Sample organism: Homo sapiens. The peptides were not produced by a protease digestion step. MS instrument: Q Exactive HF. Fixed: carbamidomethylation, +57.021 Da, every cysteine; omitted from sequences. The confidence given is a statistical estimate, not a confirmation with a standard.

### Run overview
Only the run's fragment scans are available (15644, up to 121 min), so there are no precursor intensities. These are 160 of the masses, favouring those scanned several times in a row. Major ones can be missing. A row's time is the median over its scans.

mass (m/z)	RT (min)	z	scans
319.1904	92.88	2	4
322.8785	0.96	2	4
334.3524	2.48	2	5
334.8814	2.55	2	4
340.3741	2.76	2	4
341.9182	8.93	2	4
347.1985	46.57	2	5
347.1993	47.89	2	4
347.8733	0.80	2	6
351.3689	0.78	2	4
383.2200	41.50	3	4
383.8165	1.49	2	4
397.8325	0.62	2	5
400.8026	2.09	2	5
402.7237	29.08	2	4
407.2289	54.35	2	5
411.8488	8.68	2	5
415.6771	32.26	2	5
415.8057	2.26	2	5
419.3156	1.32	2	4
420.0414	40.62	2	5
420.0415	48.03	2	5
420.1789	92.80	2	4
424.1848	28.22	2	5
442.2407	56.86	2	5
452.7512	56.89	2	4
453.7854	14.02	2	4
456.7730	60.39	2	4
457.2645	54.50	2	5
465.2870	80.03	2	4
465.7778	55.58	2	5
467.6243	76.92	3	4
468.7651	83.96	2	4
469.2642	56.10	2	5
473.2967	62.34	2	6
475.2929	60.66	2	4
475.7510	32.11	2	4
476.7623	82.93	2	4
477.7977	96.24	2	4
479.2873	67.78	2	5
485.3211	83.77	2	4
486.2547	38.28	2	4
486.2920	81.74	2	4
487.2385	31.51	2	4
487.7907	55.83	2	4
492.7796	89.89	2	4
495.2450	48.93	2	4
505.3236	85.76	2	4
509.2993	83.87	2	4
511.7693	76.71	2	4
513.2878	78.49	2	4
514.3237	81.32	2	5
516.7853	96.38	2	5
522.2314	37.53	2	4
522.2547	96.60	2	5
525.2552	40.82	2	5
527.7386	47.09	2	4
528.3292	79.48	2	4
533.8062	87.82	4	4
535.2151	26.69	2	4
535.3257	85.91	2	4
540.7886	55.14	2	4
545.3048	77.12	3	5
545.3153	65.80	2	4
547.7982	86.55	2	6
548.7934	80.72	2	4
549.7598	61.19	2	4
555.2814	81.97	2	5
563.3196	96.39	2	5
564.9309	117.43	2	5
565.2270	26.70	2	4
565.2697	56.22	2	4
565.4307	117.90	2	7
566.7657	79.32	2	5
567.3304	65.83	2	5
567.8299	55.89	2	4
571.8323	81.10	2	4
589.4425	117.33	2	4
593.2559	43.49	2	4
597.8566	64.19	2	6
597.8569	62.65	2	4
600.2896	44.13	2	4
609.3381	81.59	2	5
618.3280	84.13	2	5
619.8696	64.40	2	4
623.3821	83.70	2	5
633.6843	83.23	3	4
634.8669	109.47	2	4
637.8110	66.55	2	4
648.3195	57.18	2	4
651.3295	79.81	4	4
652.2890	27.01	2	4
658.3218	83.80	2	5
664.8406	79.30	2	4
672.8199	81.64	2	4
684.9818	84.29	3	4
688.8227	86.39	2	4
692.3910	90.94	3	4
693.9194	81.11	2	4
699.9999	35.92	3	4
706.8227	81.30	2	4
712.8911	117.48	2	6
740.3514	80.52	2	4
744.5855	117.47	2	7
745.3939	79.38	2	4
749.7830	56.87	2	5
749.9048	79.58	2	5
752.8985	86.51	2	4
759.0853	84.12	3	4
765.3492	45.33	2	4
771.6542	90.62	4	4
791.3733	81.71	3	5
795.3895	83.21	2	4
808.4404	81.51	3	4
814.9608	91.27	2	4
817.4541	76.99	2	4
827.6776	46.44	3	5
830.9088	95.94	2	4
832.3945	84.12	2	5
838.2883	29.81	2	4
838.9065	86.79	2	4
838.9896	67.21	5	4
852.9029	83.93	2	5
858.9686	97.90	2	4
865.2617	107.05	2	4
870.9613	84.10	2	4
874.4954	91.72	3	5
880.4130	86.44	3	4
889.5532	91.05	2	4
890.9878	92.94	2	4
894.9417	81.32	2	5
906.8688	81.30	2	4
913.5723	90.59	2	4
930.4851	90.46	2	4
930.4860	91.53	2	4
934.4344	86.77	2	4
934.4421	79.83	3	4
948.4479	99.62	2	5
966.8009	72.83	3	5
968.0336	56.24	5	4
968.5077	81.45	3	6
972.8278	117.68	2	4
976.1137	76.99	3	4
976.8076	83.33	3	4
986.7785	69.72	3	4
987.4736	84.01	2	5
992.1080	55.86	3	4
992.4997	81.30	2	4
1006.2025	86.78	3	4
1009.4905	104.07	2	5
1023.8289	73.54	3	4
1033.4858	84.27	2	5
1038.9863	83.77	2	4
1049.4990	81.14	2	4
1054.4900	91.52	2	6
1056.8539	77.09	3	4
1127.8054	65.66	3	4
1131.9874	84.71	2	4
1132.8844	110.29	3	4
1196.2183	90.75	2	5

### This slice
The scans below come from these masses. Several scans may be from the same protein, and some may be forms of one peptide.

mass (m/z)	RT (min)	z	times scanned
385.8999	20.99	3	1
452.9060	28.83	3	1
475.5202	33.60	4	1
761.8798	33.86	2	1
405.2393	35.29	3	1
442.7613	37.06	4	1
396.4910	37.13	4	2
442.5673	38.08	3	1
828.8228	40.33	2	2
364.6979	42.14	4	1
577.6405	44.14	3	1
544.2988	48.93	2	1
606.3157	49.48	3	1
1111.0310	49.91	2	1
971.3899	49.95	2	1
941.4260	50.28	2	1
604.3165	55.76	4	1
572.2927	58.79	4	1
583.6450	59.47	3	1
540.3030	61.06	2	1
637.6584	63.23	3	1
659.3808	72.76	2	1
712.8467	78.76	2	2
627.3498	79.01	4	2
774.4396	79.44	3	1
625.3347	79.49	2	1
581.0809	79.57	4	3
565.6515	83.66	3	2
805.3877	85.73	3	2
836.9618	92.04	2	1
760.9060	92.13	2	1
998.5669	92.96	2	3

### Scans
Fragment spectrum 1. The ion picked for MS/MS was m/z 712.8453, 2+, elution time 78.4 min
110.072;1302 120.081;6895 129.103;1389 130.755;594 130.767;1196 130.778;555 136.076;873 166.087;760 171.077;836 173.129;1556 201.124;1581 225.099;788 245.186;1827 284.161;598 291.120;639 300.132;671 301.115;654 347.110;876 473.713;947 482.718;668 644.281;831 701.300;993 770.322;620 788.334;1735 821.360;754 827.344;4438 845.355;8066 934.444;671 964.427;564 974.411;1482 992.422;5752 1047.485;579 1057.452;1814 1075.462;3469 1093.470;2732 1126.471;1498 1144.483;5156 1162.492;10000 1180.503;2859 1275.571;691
Interpretation: HSFGGGTGSGFTSLL, very strong
Protein: Tubulin alpha-1B chain (TUBA1B, P68363) (or a close relative)
Matched peaks: [(110.072, "imm(H)"), (120.081, "imm(F)"), (173.129, "SL-CO internal"), (201.124, "SL internal"), (225.099, "b2"), (245.186, "y2"), (644.281, "b7"), (701.300, "b8"), (770.322, "b9-H2O"), (788.334, "b9"), (827.344, "b10-H2O"), (845.355, "b10"), (964.427, "a11"), (974.411, "b11-H2O"), (992.422, "b11"), (1075.462, "b12-H2O"), (1093.470, "b12"), (1162.492, "b13-H2O"), (1180.503, "b13"), (1275.571, "b14-H2O")]

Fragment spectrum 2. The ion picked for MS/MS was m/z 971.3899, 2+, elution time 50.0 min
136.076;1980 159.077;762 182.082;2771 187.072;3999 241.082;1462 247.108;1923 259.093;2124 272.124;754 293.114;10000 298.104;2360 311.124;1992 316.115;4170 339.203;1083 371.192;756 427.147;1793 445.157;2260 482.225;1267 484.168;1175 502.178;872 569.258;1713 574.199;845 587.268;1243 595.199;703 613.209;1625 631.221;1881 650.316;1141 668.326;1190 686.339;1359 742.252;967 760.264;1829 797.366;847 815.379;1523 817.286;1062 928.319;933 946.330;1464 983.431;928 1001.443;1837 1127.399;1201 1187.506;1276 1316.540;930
Interpretation: EVGVDSVEGEGEEEGEEY, strong
Protein: Tubulin alpha-1B chain (TUBA1B, P68363) (or a close relative)
Matched peaks: [(136.076, "imm(Y)"), (159.077, "EG-CO internal"), (182.082, "y1"), (187.072, "EG internal"), (241.082, "EE-H2O internal"), (259.093, "EE internal"), (272.124, "GVD internal"), (293.114, "y2-H2O"), (298.104, "EGE-H2O internal"), (311.124, "y2"), (316.115, "EGE internal"), (371.192, "VGVD internal"), (445.157, "EGEE internal"), (482.225, "b5-H2O"), (569.258, "b6-H2O"), (587.268, "b6"), (668.326, "b7-H2O"), (686.339, "b7"), (797.366, "b8-H2O"), (815.379, "b8"), (983.431, "b10-H2O"), (1001.443, "b10"), (1127.399, "y10"), (1187.506, "b12"), (1316.540, "b13")]

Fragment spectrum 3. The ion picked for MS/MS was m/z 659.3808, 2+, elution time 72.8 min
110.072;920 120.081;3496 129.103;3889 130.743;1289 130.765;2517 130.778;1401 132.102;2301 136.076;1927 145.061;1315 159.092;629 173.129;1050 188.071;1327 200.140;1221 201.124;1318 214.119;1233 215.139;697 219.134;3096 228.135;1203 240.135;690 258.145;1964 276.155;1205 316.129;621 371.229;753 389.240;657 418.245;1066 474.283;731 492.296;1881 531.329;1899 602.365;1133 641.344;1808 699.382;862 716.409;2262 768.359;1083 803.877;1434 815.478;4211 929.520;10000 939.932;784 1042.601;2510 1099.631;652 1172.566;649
Interpretation: FAKALANVNIGSL, very strong
Protein: Large ribosomal subunit protein P1 (RPLP1, P05386)
Matched peaks: [(120.081, "imm(F)"), (132.102, "y1"), (145.061, "GS internal"), (200.140, "AK internal"), (201.124, "y2-H2O"), (214.119, "NV internal"), (219.134, "y2"), (228.135, "NI internal"), (258.145, "y3-H2O"), (276.155, "y3"), (371.229, "y4-H2O"), (389.240, "y4"), (418.245, "b4"), (531.329, "b5"), (602.365, "b6"), (699.382, "b7-NH3"), (716.409, "b7"), (815.478, "b8"), (929.520, "b9"), (1042.601, "b10"), (1099.631, "b11")]

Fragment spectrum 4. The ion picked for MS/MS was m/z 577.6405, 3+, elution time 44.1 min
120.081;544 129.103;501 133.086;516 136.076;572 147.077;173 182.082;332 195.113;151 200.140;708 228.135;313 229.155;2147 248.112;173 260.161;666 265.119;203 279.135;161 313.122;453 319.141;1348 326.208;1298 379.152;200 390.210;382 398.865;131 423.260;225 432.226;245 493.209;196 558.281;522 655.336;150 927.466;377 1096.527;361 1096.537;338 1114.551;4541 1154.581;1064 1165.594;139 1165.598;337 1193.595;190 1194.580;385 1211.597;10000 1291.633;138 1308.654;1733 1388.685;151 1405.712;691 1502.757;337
Interpretation: NLKESNKGNEPPPPPL, strong
Protein: E3 ubiquitin-protein ligase KCMF1 (KCMF1, Q9P0J7)
Matched peaks: [(195.113, "PP internal"), (200.140, "a2"), (228.135, "b2"), (229.155, "y2"), (326.208, "y3"), (423.260, "y4"), (1096.537, "b10-H2O"), (1114.551, "b10"), (1193.595, "b11-H2O"), (1194.580, "b11-NH3"), (1211.597, "b11"), (1291.633, "b12-NH3"), (1308.654, "b12"), (1388.685, "b13-NH3"), (1405.712, "b13"), (1502.757, "b14")]

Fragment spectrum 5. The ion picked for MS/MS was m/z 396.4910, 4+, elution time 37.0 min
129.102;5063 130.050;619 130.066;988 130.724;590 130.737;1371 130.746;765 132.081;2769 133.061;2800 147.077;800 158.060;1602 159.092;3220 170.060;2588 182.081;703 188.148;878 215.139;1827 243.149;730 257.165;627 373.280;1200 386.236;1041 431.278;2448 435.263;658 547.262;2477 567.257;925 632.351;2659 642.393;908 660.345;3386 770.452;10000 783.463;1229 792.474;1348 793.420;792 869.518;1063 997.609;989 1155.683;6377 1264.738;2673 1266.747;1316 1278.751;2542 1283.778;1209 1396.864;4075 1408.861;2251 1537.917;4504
Interpretation: WLKSAKVPERKLQ, very strong
Protein: Nucleolar and coiled-body phosphoprotein 1 (NOLC1, Q14978)
Matched peaks: [(130.050, "y1-NH3"), (147.077, "y1"), (159.092, "imm(W)"), (435.263, "y7 2+"), (642.393, "y11 2+"), (770.452, "y6"), (869.518, "y7"), (997.609, "y8"), (1155.683, "y10"), (1266.747, "y11-NH3"), (1283.778, "y11"), (1396.864, "y12")]

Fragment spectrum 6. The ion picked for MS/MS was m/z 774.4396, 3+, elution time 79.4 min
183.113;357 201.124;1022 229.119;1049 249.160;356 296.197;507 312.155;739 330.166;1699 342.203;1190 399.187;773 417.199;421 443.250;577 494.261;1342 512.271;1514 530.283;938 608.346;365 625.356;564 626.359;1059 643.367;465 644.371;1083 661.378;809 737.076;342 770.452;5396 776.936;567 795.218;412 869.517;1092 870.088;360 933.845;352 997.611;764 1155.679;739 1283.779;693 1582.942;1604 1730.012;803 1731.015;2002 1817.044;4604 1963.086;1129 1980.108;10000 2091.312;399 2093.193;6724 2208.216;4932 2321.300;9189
Against scan 5, the neutral mass is about 738.36 Da heavier. Recurring here: that scan's y6, y7, y8, y10 and y11.
Interpretation: LDIYSFWLKSAKVPERKLQ, very strong
Protein: Nucleolar and coiled-body phosphoprotein 1 (NOLC1, Q14978)
Matched peaks: [(201.124, "a2"), (229.119, "b2"), (342.203, "b3"), (770.452, "y6"), (869.517, "y7"), (997.611, "y8"), (1155.679, "y10"), (1283.779, "y11"), (1582.942, "y13"), (1730.012, "y14"), (1817.044, "y15"), (1963.086, "y16-NH3"), (1980.108, "y16"), (2093.193, "y17"), (2208.216, "y18"), (2321.300, "precursor")]

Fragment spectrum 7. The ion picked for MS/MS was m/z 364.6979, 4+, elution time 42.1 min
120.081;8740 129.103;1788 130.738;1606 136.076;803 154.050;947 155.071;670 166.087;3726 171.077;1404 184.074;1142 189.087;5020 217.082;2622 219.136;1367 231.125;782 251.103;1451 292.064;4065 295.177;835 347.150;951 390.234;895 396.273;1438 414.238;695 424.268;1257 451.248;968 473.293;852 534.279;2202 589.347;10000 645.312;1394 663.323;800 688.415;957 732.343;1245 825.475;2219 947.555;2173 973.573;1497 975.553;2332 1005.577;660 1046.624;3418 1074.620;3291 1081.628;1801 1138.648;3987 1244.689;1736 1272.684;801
Interpretation: SETGAGKHVPRAVF, very strong
Protein: Tubulin alpha-1B chain (TUBA1B, P68363) (or a close relative)
Matched peaks: [(120.081, "imm(F)"), (166.087, "y1"), (189.087, "a2"), (217.082, "b2"), (295.177, "y5 2+"), (424.268, "VPRA internal"), (589.347, "y5"), (688.415, "y6"), (825.475, "y7"), (1081.628, "y10"), (1138.648, "y11"), (1272.684, "b13-H2O")]

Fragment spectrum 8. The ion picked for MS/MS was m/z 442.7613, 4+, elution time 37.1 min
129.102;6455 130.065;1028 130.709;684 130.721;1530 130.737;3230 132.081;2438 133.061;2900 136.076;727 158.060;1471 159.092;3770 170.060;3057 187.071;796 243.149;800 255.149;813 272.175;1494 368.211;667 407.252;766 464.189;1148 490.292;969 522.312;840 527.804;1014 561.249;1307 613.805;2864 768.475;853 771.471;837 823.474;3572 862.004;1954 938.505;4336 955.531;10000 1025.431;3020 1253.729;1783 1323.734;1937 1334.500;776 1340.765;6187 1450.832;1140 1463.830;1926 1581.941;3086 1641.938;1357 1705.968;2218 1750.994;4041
Against scan 5, the neutral mass is about 185.08 Da heavier. Moved by the same mass, divided by the ion's charge: that scan's y6 to 955.531 (y8 here), y7 2+ to 527.804 (y9 2+ here), y10 to 1340.765 (y12 here), y12 to 1581.941 (y14 here).
Interpretation: WLKSAKVPERKLQAN, very strong
Protein: Nucleolar and coiled-body phosphoprotein 1 (NOLC1, Q14978)
Matched peaks: [(133.061, "y1"), (159.092, "imm(W)"), (187.071, "y2-NH3"), (272.175, "a2"), (407.252, "b7 2+"), (490.292, "y13 3+"), (522.312, "b13 3+"), (527.804, "y9 2+"), (938.505, "y8-NH3"), (955.531, "y8"), (1253.729, "y11"), (1323.734, "y12-NH3"), (1340.765, "y12"), (1450.832, "y13-H2O"), (1581.941, "y14")]

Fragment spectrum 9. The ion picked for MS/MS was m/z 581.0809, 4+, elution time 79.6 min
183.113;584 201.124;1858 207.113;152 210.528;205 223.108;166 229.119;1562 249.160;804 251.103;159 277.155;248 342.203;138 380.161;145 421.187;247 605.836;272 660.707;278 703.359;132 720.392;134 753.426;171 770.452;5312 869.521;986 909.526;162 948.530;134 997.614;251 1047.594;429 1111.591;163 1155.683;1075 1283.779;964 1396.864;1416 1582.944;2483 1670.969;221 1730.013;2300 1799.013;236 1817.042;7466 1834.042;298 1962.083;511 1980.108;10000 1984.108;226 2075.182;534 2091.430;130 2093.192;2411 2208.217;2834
The same neutral mass as scan 6, at another charge and at about the same time. Shared peaks include that scan's y10, y11, y13, y14, y15, y16, y17 and y18.
Interpretation: LDIYSFWLKSAKVPERKLQ, very strong
Protein: Nucleolar and coiled-body phosphoprotein 1 (NOLC1, Q14978)
Matched peaks: [(201.124, "a2"), (223.108, "YS-CO internal"), (229.119, "b2"), (249.160, "IY-CO internal"), (251.103, "YS internal"), (277.155, "IY internal"), (342.203, "b3"), (421.187, "SFW internal"), (660.707, "y16 3+"), (753.426, "y6-NH3"), (770.452, "y6"), (869.521, "y7"), (997.614, "y8"), (1155.683, "y10"), (1283.779, "y11"), (1396.864, "y12"), (1582.944, "y13"), (1730.013, "y14"), (1817.042, "y15"), (1962.083, "y16-H2O"), (1980.108, "y16"), (2075.182, "y17-H2O"), (2093.192, "y17"), (2208.217, "y18")]

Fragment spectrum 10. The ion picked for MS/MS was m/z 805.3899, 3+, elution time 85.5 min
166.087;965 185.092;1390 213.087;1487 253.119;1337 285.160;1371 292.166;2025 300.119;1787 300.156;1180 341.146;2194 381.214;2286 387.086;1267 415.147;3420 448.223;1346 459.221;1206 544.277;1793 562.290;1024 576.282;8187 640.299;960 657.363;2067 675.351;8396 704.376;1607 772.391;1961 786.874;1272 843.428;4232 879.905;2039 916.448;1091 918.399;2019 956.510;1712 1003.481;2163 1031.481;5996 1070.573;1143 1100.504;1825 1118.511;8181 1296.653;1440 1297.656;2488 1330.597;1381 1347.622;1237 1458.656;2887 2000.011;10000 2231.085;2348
Interpretation: SPDDPSRYISPDQLADLYKSF, very strong
Protein: Alpha-enolase (ENO1, P06733)
Matched peaks: [(166.087, "y1"), (185.092, "b2"), (213.087, "PD internal"), (253.119, "y2"), (292.166, "YK internal"), (300.119, "b3"), (300.156, "LAD internal"), (341.146, "PDQ internal"), (381.214, "y3"), (415.147, "b4"), (544.277, "y4"), (640.299, "PDQLAD internal"), (657.363, "y5"), (704.376, "PSRYIS internal"), (772.391, "y6"), (843.428, "y7"), (918.399, "b8"), (956.510, "y8"), (1003.481, "a9"), (1031.481, "b9"), (1100.504, "b10-H2O"), (1118.511, "b10"), (1296.653, "y11"), (1330.597, "b12"), (1458.656, "b13"), (2000.011, "y17"), (2231.085, "b20-H2O")]

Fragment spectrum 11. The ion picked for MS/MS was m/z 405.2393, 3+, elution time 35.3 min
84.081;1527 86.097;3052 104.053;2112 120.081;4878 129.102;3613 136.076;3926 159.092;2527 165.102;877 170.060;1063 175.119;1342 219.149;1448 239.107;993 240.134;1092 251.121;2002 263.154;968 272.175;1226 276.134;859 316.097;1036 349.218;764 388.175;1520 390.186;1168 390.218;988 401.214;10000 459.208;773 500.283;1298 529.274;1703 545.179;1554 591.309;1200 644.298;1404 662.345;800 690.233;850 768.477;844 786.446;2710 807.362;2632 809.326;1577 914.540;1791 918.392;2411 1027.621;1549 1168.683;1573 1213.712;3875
Relative to scan 5, this peptide measures about 369.24 Da lighter. Shifted by that mass: that scan's y6 to 401.214 (y3 here), y7 to 500.283 (y4 here), y10 to 786.446 (y7 here), y11 to 914.540 (y8 here), y12 to 1027.621 (y9 here).
Interpretation: WLKSAKVPER, very strong
Protein: Nucleolar and coiled-body phosphoprotein 1 (NOLC1, Q14978)
Matched peaks: [(84.081, "imm(K-NH3)"), (86.097, "imm(L/I)"), (159.092, "imm(W)"), (175.119, "y1"), (272.175, "a2"), (401.214, "y3"), (500.283, "y4"), (786.446, "y7"), (914.540, "y8"), (1027.621, "y9"), (1213.712, "precursor")]

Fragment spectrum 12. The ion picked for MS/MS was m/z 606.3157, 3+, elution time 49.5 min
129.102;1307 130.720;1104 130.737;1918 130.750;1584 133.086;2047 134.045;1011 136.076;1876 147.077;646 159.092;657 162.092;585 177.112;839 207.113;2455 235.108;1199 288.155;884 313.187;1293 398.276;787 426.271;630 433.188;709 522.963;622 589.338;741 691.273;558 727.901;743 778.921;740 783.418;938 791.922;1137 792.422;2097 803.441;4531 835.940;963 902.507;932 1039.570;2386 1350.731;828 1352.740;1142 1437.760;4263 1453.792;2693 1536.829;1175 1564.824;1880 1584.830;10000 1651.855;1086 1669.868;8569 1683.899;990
Interpretation: FSETGAGKHVPRAVFVD, very strong
Protein: Tubulin alpha-1B chain (TUBA1B, P68363) (or a close relative)
Matched peaks: [(134.045, "y1"), (207.113, "a2"), (235.108, "b2"), (791.922, "y15 2+"), (792.422, "y15 2+ M+1"), (803.441, "y7"), (902.507, "y8"), (1039.570, "y9"), (1352.740, "y13"), (1437.760, "b14"), (1453.792, "y14"), (1564.824, "y15-H2O"), (1584.830, "b15"), (1651.855, "y16-H2O"), (1669.868, "y16"), (1683.899, "b16")]

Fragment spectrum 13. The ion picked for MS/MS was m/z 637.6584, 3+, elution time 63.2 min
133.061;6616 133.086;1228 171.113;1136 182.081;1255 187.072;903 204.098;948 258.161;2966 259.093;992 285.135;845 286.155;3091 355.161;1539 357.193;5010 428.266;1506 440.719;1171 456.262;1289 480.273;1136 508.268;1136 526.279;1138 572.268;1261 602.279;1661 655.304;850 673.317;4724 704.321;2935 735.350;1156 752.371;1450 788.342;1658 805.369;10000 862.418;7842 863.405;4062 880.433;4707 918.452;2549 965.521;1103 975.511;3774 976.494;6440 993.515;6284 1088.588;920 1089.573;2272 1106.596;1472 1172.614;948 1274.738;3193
Interpretation: QLFHPEQLITGKEDAAN, moderate or QIFHPEQLITGKEDAAN, very weak
Protein: Tubulin alpha-1B chain (TUBA1B, P68363) (or a close relative)
Matched peaks (first sequence): [(133.061, "y1"), (187.072, "y2-NH3"), (204.098, "y2"), (285.135, "FH internal"), (355.161, "PEQ internal"), (440.719, "b7 2+"), (508.268, "b4-H2O"), (526.279, "b4"), (704.321, "y7"), (735.350, "b6-NH3"), (752.371, "b6"), (788.342, "y8-NH3"), (805.369, "y8"), (862.418, "b7-H2O"), (863.405, "b7-NH3"), (880.433, "b7"), (918.452, "y9"), (965.521, "a8"), (975.511, "b8-H2O"), (976.494, "b8-NH3"), (993.515, "b8"), (1088.588, "b9-H2O"), (1089.573, "b9-NH3"), (1106.596, "b9")]

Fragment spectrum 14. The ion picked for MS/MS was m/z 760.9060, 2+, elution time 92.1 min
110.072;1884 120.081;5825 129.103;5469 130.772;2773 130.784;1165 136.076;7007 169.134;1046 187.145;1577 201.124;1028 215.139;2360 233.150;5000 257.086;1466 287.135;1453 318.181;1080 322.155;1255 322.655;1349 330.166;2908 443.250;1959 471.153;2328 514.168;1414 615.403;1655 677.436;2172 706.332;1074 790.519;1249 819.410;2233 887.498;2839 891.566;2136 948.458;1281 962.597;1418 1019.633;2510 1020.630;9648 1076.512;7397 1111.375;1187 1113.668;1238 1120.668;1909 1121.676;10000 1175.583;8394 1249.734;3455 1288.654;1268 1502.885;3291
Interpretation: KMISMDIEQVITL, very strong
Protein: 3-hydroxy-3-methylglutaryl-coenzyme A reductase (HMGCR, P04035)
Matched peaks: [(215.139, "y2-H2O"), (233.150, "y2"), (706.332, "b6"), (819.410, "b7"), (948.458, "b8"), (1076.512, "b9"), (1175.583, "b10"), (1288.654, "b11")]
Looks chimeric with: IGTGATGATLYLLRL (2+), giving y5 677.436, y6 790.519, y7 891.566, y9 1019.633, y10 1120.668

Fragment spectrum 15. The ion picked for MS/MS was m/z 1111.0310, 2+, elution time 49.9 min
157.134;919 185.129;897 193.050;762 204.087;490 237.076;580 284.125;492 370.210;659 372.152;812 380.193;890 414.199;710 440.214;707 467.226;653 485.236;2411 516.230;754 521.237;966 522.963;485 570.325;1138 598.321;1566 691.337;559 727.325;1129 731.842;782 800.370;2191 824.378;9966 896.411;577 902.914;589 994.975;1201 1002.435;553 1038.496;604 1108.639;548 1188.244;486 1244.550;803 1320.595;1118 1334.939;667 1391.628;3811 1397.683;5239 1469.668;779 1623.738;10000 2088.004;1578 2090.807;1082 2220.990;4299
Interpretation: AILDGGAPGPQPHGEPPGGPDAVD, strong
Protein: Clathrin light chain A (CLTA, P09496)
Matched peaks: [(157.134, "a2"), (185.129, "b2"), (284.125, "GEP internal"), (380.193, "PGPQ internal"), (516.230, "y5"), (521.237, "PPGGPD internal"), (570.325, "a7"), (598.321, "b7"), (727.325, "y8"), (824.378, "y9"), (896.411, "y20-NH3 2+"), (994.975, "b22 2+"), (1244.550, "y13"), (1397.683, "b15"), (1469.668, "y15"), (1623.738, "y17"), (2088.004, "b23")]

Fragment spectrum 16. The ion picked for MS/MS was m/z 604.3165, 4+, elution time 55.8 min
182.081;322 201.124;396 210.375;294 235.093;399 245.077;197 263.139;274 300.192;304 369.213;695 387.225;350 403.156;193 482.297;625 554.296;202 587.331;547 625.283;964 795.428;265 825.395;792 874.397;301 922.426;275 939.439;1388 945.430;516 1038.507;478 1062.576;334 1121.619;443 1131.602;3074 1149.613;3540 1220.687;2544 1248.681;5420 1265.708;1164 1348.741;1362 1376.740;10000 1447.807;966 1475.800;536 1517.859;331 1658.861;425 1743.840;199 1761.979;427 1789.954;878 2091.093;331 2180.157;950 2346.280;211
Interpretation: KRGSYRGGSISVQVNSIKFDSE, strong
Protein: Nucleolar and coiled-body phosphoprotein 1 (NOLC1, Q14978)
Matched peaks: [(201.124, "SI internal"), (235.093, "y2"), (300.192, "ISV internal"), (387.225, "SISV internal"), (625.283, "y5"), (795.428, "b15 2+"), (825.395, "y7"), (922.426, "y8-NH3"), (939.439, "y8"), (1038.507, "y9"), (1062.576, "b10"), (1121.619, "a11"), (1131.602, "b11-H2O"), (1149.613, "b11"), (1220.687, "a12"), (1248.681, "b12"), (1348.741, "a13"), (1376.740, "b13"), (1447.807, "a14"), (1475.800, "b14"), (1658.861, "b16-H2O"), (1761.979, "a17"), (1789.954, "b17"), (2180.157, "b20")]

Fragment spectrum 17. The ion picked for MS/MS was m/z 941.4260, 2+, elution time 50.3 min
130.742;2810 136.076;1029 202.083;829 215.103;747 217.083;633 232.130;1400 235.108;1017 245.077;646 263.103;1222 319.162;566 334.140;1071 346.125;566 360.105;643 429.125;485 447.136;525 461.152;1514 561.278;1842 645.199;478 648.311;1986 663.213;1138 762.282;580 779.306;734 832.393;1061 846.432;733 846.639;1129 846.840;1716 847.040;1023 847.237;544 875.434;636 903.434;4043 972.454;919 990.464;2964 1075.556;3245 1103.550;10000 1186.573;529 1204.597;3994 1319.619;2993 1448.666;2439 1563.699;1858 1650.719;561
Interpretation: DFAARSPSASITDEDSNV, very strong
Protein: Liprin-beta-1 (PPFIBP1, Q86W92)
Matched peaks: [(202.083, "SN internal"), (215.103, "y2-NH3"), (217.083, "TD internal"), (232.130, "y2"), (235.108, "a2"), (245.077, "DE internal"), (263.103, "b2"), (319.162, "y3"), (334.140, "b3"), (346.125, "TDE internal"), (360.105, "DED internal"), (447.136, "DEDS internal"), (461.152, "TDED internal"), (561.278, "b5"), (648.311, "b6"), (762.282, "y7-NH3"), (779.306, "y7"), (832.393, "b8"), (875.434, "a9"), (903.434, "b9"), (972.454, "b10-H2O"), (990.464, "b10"), (1075.556, "a11"), (1103.550, "b11"), (1204.597, "b12"), (1319.619, "b13"), (1448.666, "b14"), (1563.699, "b15"), (1650.719, "b16")]

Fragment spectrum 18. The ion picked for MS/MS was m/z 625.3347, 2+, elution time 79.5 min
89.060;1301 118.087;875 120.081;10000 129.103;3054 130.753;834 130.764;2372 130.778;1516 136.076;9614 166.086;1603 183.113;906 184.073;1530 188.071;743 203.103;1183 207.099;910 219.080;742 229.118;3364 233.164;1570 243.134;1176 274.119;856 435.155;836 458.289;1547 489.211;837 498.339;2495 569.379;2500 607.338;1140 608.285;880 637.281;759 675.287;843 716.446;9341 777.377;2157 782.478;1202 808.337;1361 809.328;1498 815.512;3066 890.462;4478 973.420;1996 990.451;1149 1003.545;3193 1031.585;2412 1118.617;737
Interpretation: MSSEVFAPLLR, very strong
Protein: Transcription factor E2F4 (E2F4, Q16254)
Matched peaks: [(120.081, "imm(F)"), (219.080, "b2"), (435.155, "b4"), (498.339, "y4"), (569.379, "y5"), (716.446, "y6"), (815.512, "y7"), (1031.585, "y9"), (1118.617, "y10")]

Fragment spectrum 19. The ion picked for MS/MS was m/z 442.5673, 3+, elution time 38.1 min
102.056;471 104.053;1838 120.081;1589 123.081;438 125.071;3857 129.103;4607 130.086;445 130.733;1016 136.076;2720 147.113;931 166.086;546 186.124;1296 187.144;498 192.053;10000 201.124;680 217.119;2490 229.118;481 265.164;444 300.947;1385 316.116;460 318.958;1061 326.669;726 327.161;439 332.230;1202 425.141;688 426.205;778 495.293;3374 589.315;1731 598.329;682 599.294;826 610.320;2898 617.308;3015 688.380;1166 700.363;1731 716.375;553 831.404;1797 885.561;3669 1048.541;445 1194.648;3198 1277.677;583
Interpretation: MERLSVDYGKK, very strong
Protein: Tubulin alpha-1B chain (TUBA1B, P68363) (or a close relative)
Matched peaks: [(102.056, "imm(E)"), (104.053, "imm(M)"), (129.103, "y1-H2O"), (130.086, "y1-NH3"), (136.076, "imm(Y)"), (147.113, "y1"), (332.230, "y3"), (495.293, "y4"), (589.315, "y10-NH3 2+"), (599.294, "b5-H2O"), (610.320, "y5"), (617.308, "b5"), (688.380, "a6"), (716.375, "b6"), (831.404, "b7"), (1194.648, "y10")]

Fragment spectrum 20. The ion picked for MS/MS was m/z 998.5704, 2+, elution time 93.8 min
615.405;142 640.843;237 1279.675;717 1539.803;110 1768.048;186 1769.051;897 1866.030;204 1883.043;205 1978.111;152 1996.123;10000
Interpretation: [Acetyl]-ADAGIRRVVPSDLYPLVL, weak or IACPIWNGALAITTGVLLL, very weak
Protein: Nucleolar and coiled-body phosphoprotein 1 (NOLC1, Q14978), if the peptide is right
Matched peaks (first sequence): [(1279.675, "b12"), (1768.048, "y16"), (1866.030, "y17-NH3"), (1883.043, "y17"), (1996.123, "precursor")]

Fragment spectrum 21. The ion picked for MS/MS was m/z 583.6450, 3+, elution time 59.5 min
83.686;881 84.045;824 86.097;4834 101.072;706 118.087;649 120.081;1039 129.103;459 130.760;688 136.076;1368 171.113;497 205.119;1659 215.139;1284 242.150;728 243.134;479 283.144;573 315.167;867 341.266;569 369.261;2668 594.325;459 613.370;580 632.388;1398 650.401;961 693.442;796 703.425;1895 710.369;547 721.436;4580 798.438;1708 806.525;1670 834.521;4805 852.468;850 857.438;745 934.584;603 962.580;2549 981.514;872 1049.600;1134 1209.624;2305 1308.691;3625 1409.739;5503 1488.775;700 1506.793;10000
Interpretation: LEPTVIDEVRTGTYR, strong
Protein: Tubulin alpha-1B chain (TUBA1B, P68363) (or a close relative)
Matched peaks: [(84.045, "imm(E-H2O)"), (86.097, "imm(L/I)"), (136.076, "imm(Y)"), (215.139, "a2"), (243.134, "b2"), (852.468, "y7"), (981.514, "y8"), (1209.624, "y10"), (1308.691, "y11"), (1409.739, "y12"), (1488.775, "y13-H2O"), (1506.793, "y13")]

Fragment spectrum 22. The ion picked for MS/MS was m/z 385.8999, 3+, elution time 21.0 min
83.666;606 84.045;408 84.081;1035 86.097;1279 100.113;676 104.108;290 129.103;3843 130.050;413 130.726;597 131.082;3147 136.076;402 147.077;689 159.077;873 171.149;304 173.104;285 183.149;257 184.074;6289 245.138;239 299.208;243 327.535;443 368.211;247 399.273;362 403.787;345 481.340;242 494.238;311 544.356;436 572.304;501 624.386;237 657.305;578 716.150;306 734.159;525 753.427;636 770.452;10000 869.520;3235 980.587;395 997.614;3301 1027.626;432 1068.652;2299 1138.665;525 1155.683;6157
Against scan 5, the neutral mass is about 427.26 Da lighter. Recurring here: that scan's y1, y6, y7 and y8.
Interpretation: SAKVPERKLQ, very strong
Protein: Nucleolar and coiled-body phosphoprotein 1 (NOLC1, Q14978)
Matched peaks: [(84.045, "imm(E-H2O)"), (84.081, "imm(K-NH3)"), (86.097, "imm(L/I)"), (130.050, "y1-NH3"), (131.082, "a2"), (147.077, "y1"), (159.077, "b2"), (299.208, "AKV internal"), (544.356, "y4"), (624.386, "PERKL internal"), (753.427, "y6-NH3"), (770.452, "y6"), (869.520, "y7"), (980.587, "y8-NH3"), (997.614, "y8"), (1068.652, "y9"), (1155.683, "precursor")]

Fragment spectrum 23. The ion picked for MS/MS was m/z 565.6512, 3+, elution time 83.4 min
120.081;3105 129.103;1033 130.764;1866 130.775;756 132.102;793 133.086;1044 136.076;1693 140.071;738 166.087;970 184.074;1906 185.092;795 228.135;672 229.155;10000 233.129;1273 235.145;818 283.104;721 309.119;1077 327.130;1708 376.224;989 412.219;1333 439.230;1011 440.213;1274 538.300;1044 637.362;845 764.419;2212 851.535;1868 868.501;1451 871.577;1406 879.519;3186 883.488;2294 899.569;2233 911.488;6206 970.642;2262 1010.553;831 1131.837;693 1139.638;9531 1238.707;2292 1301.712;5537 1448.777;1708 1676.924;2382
Interpretation: QTNLVPYPRIHFPL, strong
Protein: Tubulin alpha-1B chain (TUBA1B, P68363) (or a close relative)
Matched peaks: [(120.081, "imm(F)"), (132.102, "y1"), (136.076, "imm(Y)"), (228.135, "NL internal"), (229.155, "y2"), (327.130, "b3-NH3"), (376.224, "y3"), (439.230, "b4-H2O"), (440.213, "b4-NH3"), (538.300, "b5-H2O"), (764.419, "PYPRIH internal"), (879.519, "y7"), (1139.638, "y9"), (1238.707, "y10"), (1301.712, "b11-H2O"), (1448.777, "b12-H2O")]

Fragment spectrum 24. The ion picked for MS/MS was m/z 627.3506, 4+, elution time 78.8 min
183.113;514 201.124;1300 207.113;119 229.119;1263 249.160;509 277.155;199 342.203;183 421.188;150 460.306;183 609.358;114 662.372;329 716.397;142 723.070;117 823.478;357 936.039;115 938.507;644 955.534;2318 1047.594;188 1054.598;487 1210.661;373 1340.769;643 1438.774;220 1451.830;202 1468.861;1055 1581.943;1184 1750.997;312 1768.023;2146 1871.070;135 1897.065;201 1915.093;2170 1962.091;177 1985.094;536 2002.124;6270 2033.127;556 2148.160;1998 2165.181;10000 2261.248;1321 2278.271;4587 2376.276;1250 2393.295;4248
Compared with scan 6, the neutral mass is about 185.08 Da heavier. Recurring here: that scan's b2 and b3. Shifted by that mass: that scan's y6 to 955.534 (y8 here), y7 to 1054.598 (y9 here), y10 to 1340.769 (y12 here), y11 to 1468.861 (y13 here), y13 to 1768.023 (y15 here).
Interpretation: LDIYSFWLKSAKVPERKLQAN, very strong
Protein: Nucleolar and coiled-body phosphoprotein 1 (NOLC1, Q14978)
Matched peaks: [(201.124, "a2"), (229.119, "b2"), (249.160, "IY-CO internal"), (277.155, "IY internal"), (342.203, "b3"), (421.188, "SFW internal"), (662.372, "y12-NH3 2+"), (938.507, "y8-NH3"), (955.534, "y8"), (1054.598, "y9"), (1340.769, "y12"), (1451.830, "y13-NH3"), (1468.861, "y13"), (1581.943, "y14"), (1750.997, "y15-NH3"), (1768.023, "y15"), (1897.065, "y16-H2O"), (1915.093, "y16"), (1985.094, "y17-NH3"), (2002.124, "y17"), (2148.160, "y18-NH3"), (2165.181, "y18"), (2261.248, "y19-NH3"), (2278.271, "y19"), (2376.276, "y20-NH3"), (2393.295, "y20")]

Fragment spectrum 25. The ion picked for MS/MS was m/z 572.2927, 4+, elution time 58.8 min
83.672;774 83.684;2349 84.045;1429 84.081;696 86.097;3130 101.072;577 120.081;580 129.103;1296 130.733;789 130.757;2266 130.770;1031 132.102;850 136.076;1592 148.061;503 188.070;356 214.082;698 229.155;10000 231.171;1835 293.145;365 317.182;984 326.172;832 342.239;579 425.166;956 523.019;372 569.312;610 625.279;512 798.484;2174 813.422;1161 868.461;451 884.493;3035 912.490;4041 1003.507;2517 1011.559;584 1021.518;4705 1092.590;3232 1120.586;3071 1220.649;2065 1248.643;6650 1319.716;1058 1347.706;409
Against scan 16, this peptide measures about 128.10 Da lighter. The peaks in common include that scan's y5. Shifted by that mass: scan 16's b11 to 1021.518 (b10 here), b12 to 1120.586 (b11 here), b13 to 1248.643 (b12 here), b14 to 1347.706 (b13 here).
Interpretation: RGSYRGGSISVQVNSIKFDSE, strong
Protein: Nucleolar and coiled-body phosphoprotein 1 (NOLC1, Q14978)
Matched peaks: [(84.045, "imm(E-H2O)"), (84.081, "imm(K-NH3)"), (86.097, "imm(L/I)"), (101.072, "imm(Q)"), (120.081, "imm(F)"), (136.076, "imm(Y)"), (148.061, "y1"), (625.279, "y5"), (1003.507, "b10-H2O"), (1021.518, "b10"), (1092.590, "a11"), (1120.586, "b11"), (1220.649, "a12"), (1248.643, "b12"), (1319.716, "a13"), (1347.706, "b13")]

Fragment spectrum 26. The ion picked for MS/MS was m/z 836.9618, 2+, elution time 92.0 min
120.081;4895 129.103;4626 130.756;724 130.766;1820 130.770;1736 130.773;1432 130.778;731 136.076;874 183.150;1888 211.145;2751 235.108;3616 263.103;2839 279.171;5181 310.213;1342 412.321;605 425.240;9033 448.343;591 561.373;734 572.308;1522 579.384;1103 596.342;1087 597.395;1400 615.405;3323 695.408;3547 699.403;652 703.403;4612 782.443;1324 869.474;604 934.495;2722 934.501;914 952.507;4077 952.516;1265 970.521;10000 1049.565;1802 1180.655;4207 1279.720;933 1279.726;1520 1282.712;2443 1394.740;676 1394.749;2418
Interpretation: GDVKPVVSSTPLVDFL, very strong
Protein: Transcription initiation factor TFIID subunit 10 (TAF10, Q12962)
Matched peaks: [(120.081, "imm(F)"), (183.150, "PL-CO internal"), (211.145, "PL internal"), (235.108, "DF-CO internal"), (263.103, "DF internal"), (279.171, "y2"), (310.213, "PLV internal"), (425.240, "PLVD internal"), (572.308, "PLVDF internal"), (596.342, "b6"), (695.408, "b7"), (703.403, "y6"), (782.443, "b8"), (869.474, "b9"), (952.507, "b10-H2O"), (970.521, "b10"), (1049.565, "b11-H2O"), (1180.655, "b12"), (1279.726, "b13"), (1394.749, "b14")]

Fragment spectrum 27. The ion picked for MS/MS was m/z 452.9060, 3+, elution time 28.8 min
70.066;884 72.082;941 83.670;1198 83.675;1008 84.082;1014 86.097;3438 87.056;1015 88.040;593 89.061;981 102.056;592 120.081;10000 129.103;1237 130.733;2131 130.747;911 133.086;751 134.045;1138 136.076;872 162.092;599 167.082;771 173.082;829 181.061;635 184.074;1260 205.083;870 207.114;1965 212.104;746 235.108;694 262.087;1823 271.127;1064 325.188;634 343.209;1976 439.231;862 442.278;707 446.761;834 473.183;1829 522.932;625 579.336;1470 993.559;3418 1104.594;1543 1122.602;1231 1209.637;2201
Relative to scan 12, the neutral mass is about 460.23 Da lighter. Recurring here: that scan's b2. Shifted by that mass: that scan's y7 to 343.209 (y3 here), y8 to 442.278 (y4 here), y9 to 579.336 (y5 here), y14 to 993.559 (y10 here), y16 to 1209.637 (y12 here).
Interpretation: FSETGAGKHVPRA, very strong
Protein: Tubulin alpha-1B chain (TUBA1B, P68363) (or a close relative)
Matched peaks: [(70.066, "imm(P)"), (72.082, "imm(V)"), (84.082, "imm(K-NH3)"), (102.056, "imm(E)"), (120.081, "imm(F)"), (207.114, "a2"), (235.108, "b2"), (343.209, "y3"), (442.278, "y4"), (446.761, "y9 2+"), (579.336, "y5"), (993.559, "y10"), (1104.594, "y11-H2O"), (1122.602, "y11"), (1209.637, "y12")]

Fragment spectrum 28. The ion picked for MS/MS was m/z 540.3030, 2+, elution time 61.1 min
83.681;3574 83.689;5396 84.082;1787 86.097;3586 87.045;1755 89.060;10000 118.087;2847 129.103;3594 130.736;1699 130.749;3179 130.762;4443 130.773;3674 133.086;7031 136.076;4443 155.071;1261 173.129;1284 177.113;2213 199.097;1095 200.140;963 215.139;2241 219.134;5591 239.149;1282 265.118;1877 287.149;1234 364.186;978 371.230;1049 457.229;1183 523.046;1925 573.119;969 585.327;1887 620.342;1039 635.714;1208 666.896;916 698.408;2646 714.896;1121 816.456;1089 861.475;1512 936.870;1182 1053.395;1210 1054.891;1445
Interpretation: IKEVDIYTV, strong
Protein: Protein arginine N-methyltransferase 1 (PRMT1, Q99873) (or a close relative)
Matched peaks: [(84.082, "imm(K-NH3)"), (86.097, "imm(L/I)"), (118.087, "y1"), (136.076, "imm(Y)"), (219.134, "y2"), (364.186, "y3-H2O"), (371.230, "b3"), (457.229, "EVDI internal"), (585.327, "b5"), (698.408, "b6"), (861.475, "b7")]

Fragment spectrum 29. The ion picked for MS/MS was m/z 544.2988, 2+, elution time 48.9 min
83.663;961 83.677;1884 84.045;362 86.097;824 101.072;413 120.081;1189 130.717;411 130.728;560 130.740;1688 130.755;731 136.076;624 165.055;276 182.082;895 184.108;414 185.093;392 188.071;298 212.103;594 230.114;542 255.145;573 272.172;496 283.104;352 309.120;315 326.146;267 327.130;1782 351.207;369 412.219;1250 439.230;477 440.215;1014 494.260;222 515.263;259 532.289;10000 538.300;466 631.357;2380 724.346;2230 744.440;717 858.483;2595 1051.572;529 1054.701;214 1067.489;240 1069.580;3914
Against scan 23, this peptide measures about 607.35 Da lighter. Moved by the same mass: that scan's y7 to 272.172 (y2 here), y9 to 532.289 (y4 here), y10 to 631.357 (y5 here).
Interpretation: QTNLVPYPR, very strong
Protein: Tubulin alpha-1B chain (TUBA1B, P68363) (or a close relative)
Matched peaks: [(84.045, "imm(Q-NH3)"), (86.097, "imm(L/I)"), (101.072, "a1"), (136.076, "imm(Y)"), (212.103, "b2-H2O"), (230.114, "b2"), (255.145, "y2-NH3"), (272.172, "y2"), (326.146, "b3-H2O"), (327.130, "b3-NH3"), (439.230, "b4-H2O"), (440.215, "b4-NH3"), (515.263, "y4-NH3"), (532.289, "y4"), (538.300, "b5-H2O"), (631.357, "y5"), (744.440, "y6"), (858.483, "y7")]

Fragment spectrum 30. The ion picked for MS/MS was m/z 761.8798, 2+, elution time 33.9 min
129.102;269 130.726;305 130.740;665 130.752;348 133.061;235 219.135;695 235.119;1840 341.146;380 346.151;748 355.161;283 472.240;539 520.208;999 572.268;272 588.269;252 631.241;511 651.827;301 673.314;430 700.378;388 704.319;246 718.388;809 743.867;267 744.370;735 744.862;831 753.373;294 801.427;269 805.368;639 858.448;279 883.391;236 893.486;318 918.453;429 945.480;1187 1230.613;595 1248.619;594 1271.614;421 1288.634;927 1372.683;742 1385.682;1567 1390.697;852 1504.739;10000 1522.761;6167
Interpretation: HPEQLITGKEDAAN, very strong
Protein: Tubulin alpha-1B chain (TUBA1B, P68363) (or a close relative)
Matched peaks: [(133.061, "y1"), (235.119, "b2"), (346.151, "b3-H2O"), (355.161, "PEQ internal"), (651.827, "b12-NH3 2+"), (700.378, "b6-H2O"), (704.319, "y7"), (718.388, "b6"), (753.373, "precursor-NH3 2+"), (801.427, "b7-H2O"), (805.368, "y8"), (858.448, "b8-H2O"), (918.453, "y9"), (1230.613, "b11-H2O"), (1248.619, "b11"), (1271.614, "y12-NH3"), (1288.634, "y12"), (1372.683, "b13-H2O"), (1385.682, "y13"), (1390.697, "b13")]

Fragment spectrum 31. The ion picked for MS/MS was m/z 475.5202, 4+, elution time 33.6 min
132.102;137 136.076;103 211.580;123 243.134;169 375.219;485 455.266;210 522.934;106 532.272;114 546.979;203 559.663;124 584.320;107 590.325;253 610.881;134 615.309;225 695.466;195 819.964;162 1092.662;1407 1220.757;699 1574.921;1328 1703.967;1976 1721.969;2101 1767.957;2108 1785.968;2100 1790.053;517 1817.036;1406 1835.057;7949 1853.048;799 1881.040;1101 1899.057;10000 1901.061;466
Interpretation: IGRLVRPKGDKM[Oxidation]RDEL, strong
Protein: Serpin H1 (SERPINH1, P50454)
Matched peaks: [(132.102, "y1"), (243.134, "y2-H2O"), (532.272, "y4"), (546.979, "b14 3+"), (610.881, "b11 2+"), (615.309, "y5-CH4SO"), (695.466, "b6"), (819.964, "b14 2+"), (1092.662, "b10"), (1220.757, "b11"), (1574.921, "b14-CH4SO"), (1703.967, "b15-CH4SO"), (1721.969, "y15-CH4SO"), (1767.957, "b15"), (1785.968, "y15"), (1899.057, "precursor")]

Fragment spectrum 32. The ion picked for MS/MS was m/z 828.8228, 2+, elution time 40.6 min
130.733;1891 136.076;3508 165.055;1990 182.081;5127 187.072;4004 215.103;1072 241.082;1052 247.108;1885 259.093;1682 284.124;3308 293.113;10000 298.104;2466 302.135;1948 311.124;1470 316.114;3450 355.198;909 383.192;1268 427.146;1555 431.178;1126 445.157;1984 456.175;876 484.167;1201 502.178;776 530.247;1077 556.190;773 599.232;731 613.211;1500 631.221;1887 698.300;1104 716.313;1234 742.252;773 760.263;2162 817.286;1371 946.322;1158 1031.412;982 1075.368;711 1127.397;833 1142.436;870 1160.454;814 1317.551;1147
Compared with scan 2, this peptide measures about 285.13 Da lighter. The peaks in common include scan 2's y1, y2 and y10. Shifted by that mass: that scan's b6 to 302.135 (b3 here), b8 to 530.247 (b5 here), b10 to 716.313 (b7 here), b13 to 1031.412 (b10 here).
Interpretation: VDSVEGEGEEEGEEY, very strong
Protein: Tubulin alpha-1B chain (TUBA1B, P68363) (or a close relative)
Matched peaks: [(136.076, "imm(Y)"), (182.081, "y1"), (187.072, "EG internal"), (215.103, "b2"), (241.082, "EE-H2O internal"), (259.093, "EE internal"), (284.124, "b3-H2O"), (293.113, "y2-H2O"), (298.104, "EGE-H2O internal"), (302.135, "b3"), (311.124, "y2"), (316.114, "EGE internal"), (383.192, "b4-H2O"), (431.178, "DSVE internal"), (445.157, "EGEE internal"), (530.247, "b5"), (698.300, "b7-H2O"), (716.313, "b7"), (1031.412, "b10"), (1127.397, "y10"), (1160.454, "b11")]

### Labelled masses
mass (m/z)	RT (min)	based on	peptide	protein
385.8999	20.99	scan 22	SAKVPERKLQ	NOLC1
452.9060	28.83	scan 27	FSETGAGKHVPRA	TUBA1B (or a close relative)
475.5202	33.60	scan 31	IGRLVRPKGDKM[Oxidation]RDEL	SERPINH1
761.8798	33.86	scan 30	HPEQLITGKEDAAN	TUBA1B (or a close relative)
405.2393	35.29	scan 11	WLKSAKVPER	NOLC1
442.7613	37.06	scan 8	WLKSAKVPERKLQAN	NOLC1
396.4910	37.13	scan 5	WLKSAKVPERKLQ	NOLC1
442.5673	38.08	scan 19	MERLSVDYGKK	TUBA1B (or a close relative)
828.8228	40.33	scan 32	VDSVEGEGEEEGEEY	TUBA1B (or a close relative)
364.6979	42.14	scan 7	SETGAGKHVPRAVF	TUBA1B (or a close relative)
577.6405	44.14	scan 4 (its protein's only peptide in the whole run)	NLKESNKGNEPPPPPL	KCMF1 (rests on one peptide)
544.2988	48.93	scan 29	QTNLVPYPR	TUBA1B (or a close relative)
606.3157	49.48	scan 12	FSETGAGKHVPRAVFVD	TUBA1B (or a close relative)
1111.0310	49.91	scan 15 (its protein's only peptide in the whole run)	AILDGGAPGPQPHGEPPGGPDAVD	CLTA (rests on one peptide)
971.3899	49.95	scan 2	EVGVDSVEGEGEEEGEEY	TUBA1B (or a close relative)
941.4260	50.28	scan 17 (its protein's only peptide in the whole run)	DFAARSPSASITDEDSNV	PPFIBP1 (rests on one peptide)
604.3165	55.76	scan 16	KRGSYRGGSISVQVNSIKFDSE	NOLC1
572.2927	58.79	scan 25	RGSYRGGSISVQVNSIKFDSE	NOLC1
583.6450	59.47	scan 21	LEPTVIDEVRTGTYR	TUBA1B (or a close relative)
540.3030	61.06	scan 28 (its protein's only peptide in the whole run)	IKEVDIYTV	PRMT1 (or a close relative) (rests on one peptide)
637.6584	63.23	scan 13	QLFHPEQLITGKEDAAN (I or L uncertain)	TUBA1B (or a close relative)
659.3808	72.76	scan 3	FAKALANVNIGSL	RPLP1
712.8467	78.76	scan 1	HSFGGGTGSGFTSLL	TUBA1B (or a close relative)
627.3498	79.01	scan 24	LDIYSFWLKSAKVPERKLQAN	NOLC1
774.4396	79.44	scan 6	LDIYSFWLKSAKVPERKLQ	NOLC1
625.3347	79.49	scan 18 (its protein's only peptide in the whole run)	MSSEVFAPLLR	E2F4 (rests on one peptide)
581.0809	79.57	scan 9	LDIYSFWLKSAKVPERKLQ	NOLC1
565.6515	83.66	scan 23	QTNLVPYPRIHFPL	TUBA1B (or a close relative)
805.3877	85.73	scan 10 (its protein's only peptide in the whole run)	SPDDPSRYISPDQLADLYKSF	ENO1 (rests on one peptide)
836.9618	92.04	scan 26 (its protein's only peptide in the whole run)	GDVKPVVSSTPLVDFL	TAF10 (rests on one peptide)
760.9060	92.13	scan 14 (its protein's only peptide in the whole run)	KMISMDIEQVITL	HMGCR (rests on one peptide)
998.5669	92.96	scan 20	[Acetyl]-ADAGIRRVVPSDLYPLVL (uncertain)	NOLC1, if the peptide is right

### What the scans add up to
- Scans 1, 2, 7, 12, 13, 19, 21, 23, 27, 29, 30 and 32: 12 peptides of Tubulin alpha-1B chain (TUBA1B, P68363). These scans cover residues 53-101, 139-164, 256-269 and 434-451 of its 451 residues. Each could also come from a close relative.
- Scans 5, 6, 8, 9, 11, 16, 22, 24 and 25: 8 peptides of Nucleolar and coiled-body phosphoprotein 1 (NOLC1, Q14978). These scans cover residues 51-71 and 678-699 of its 699 residues. Scan 20 may belong here too.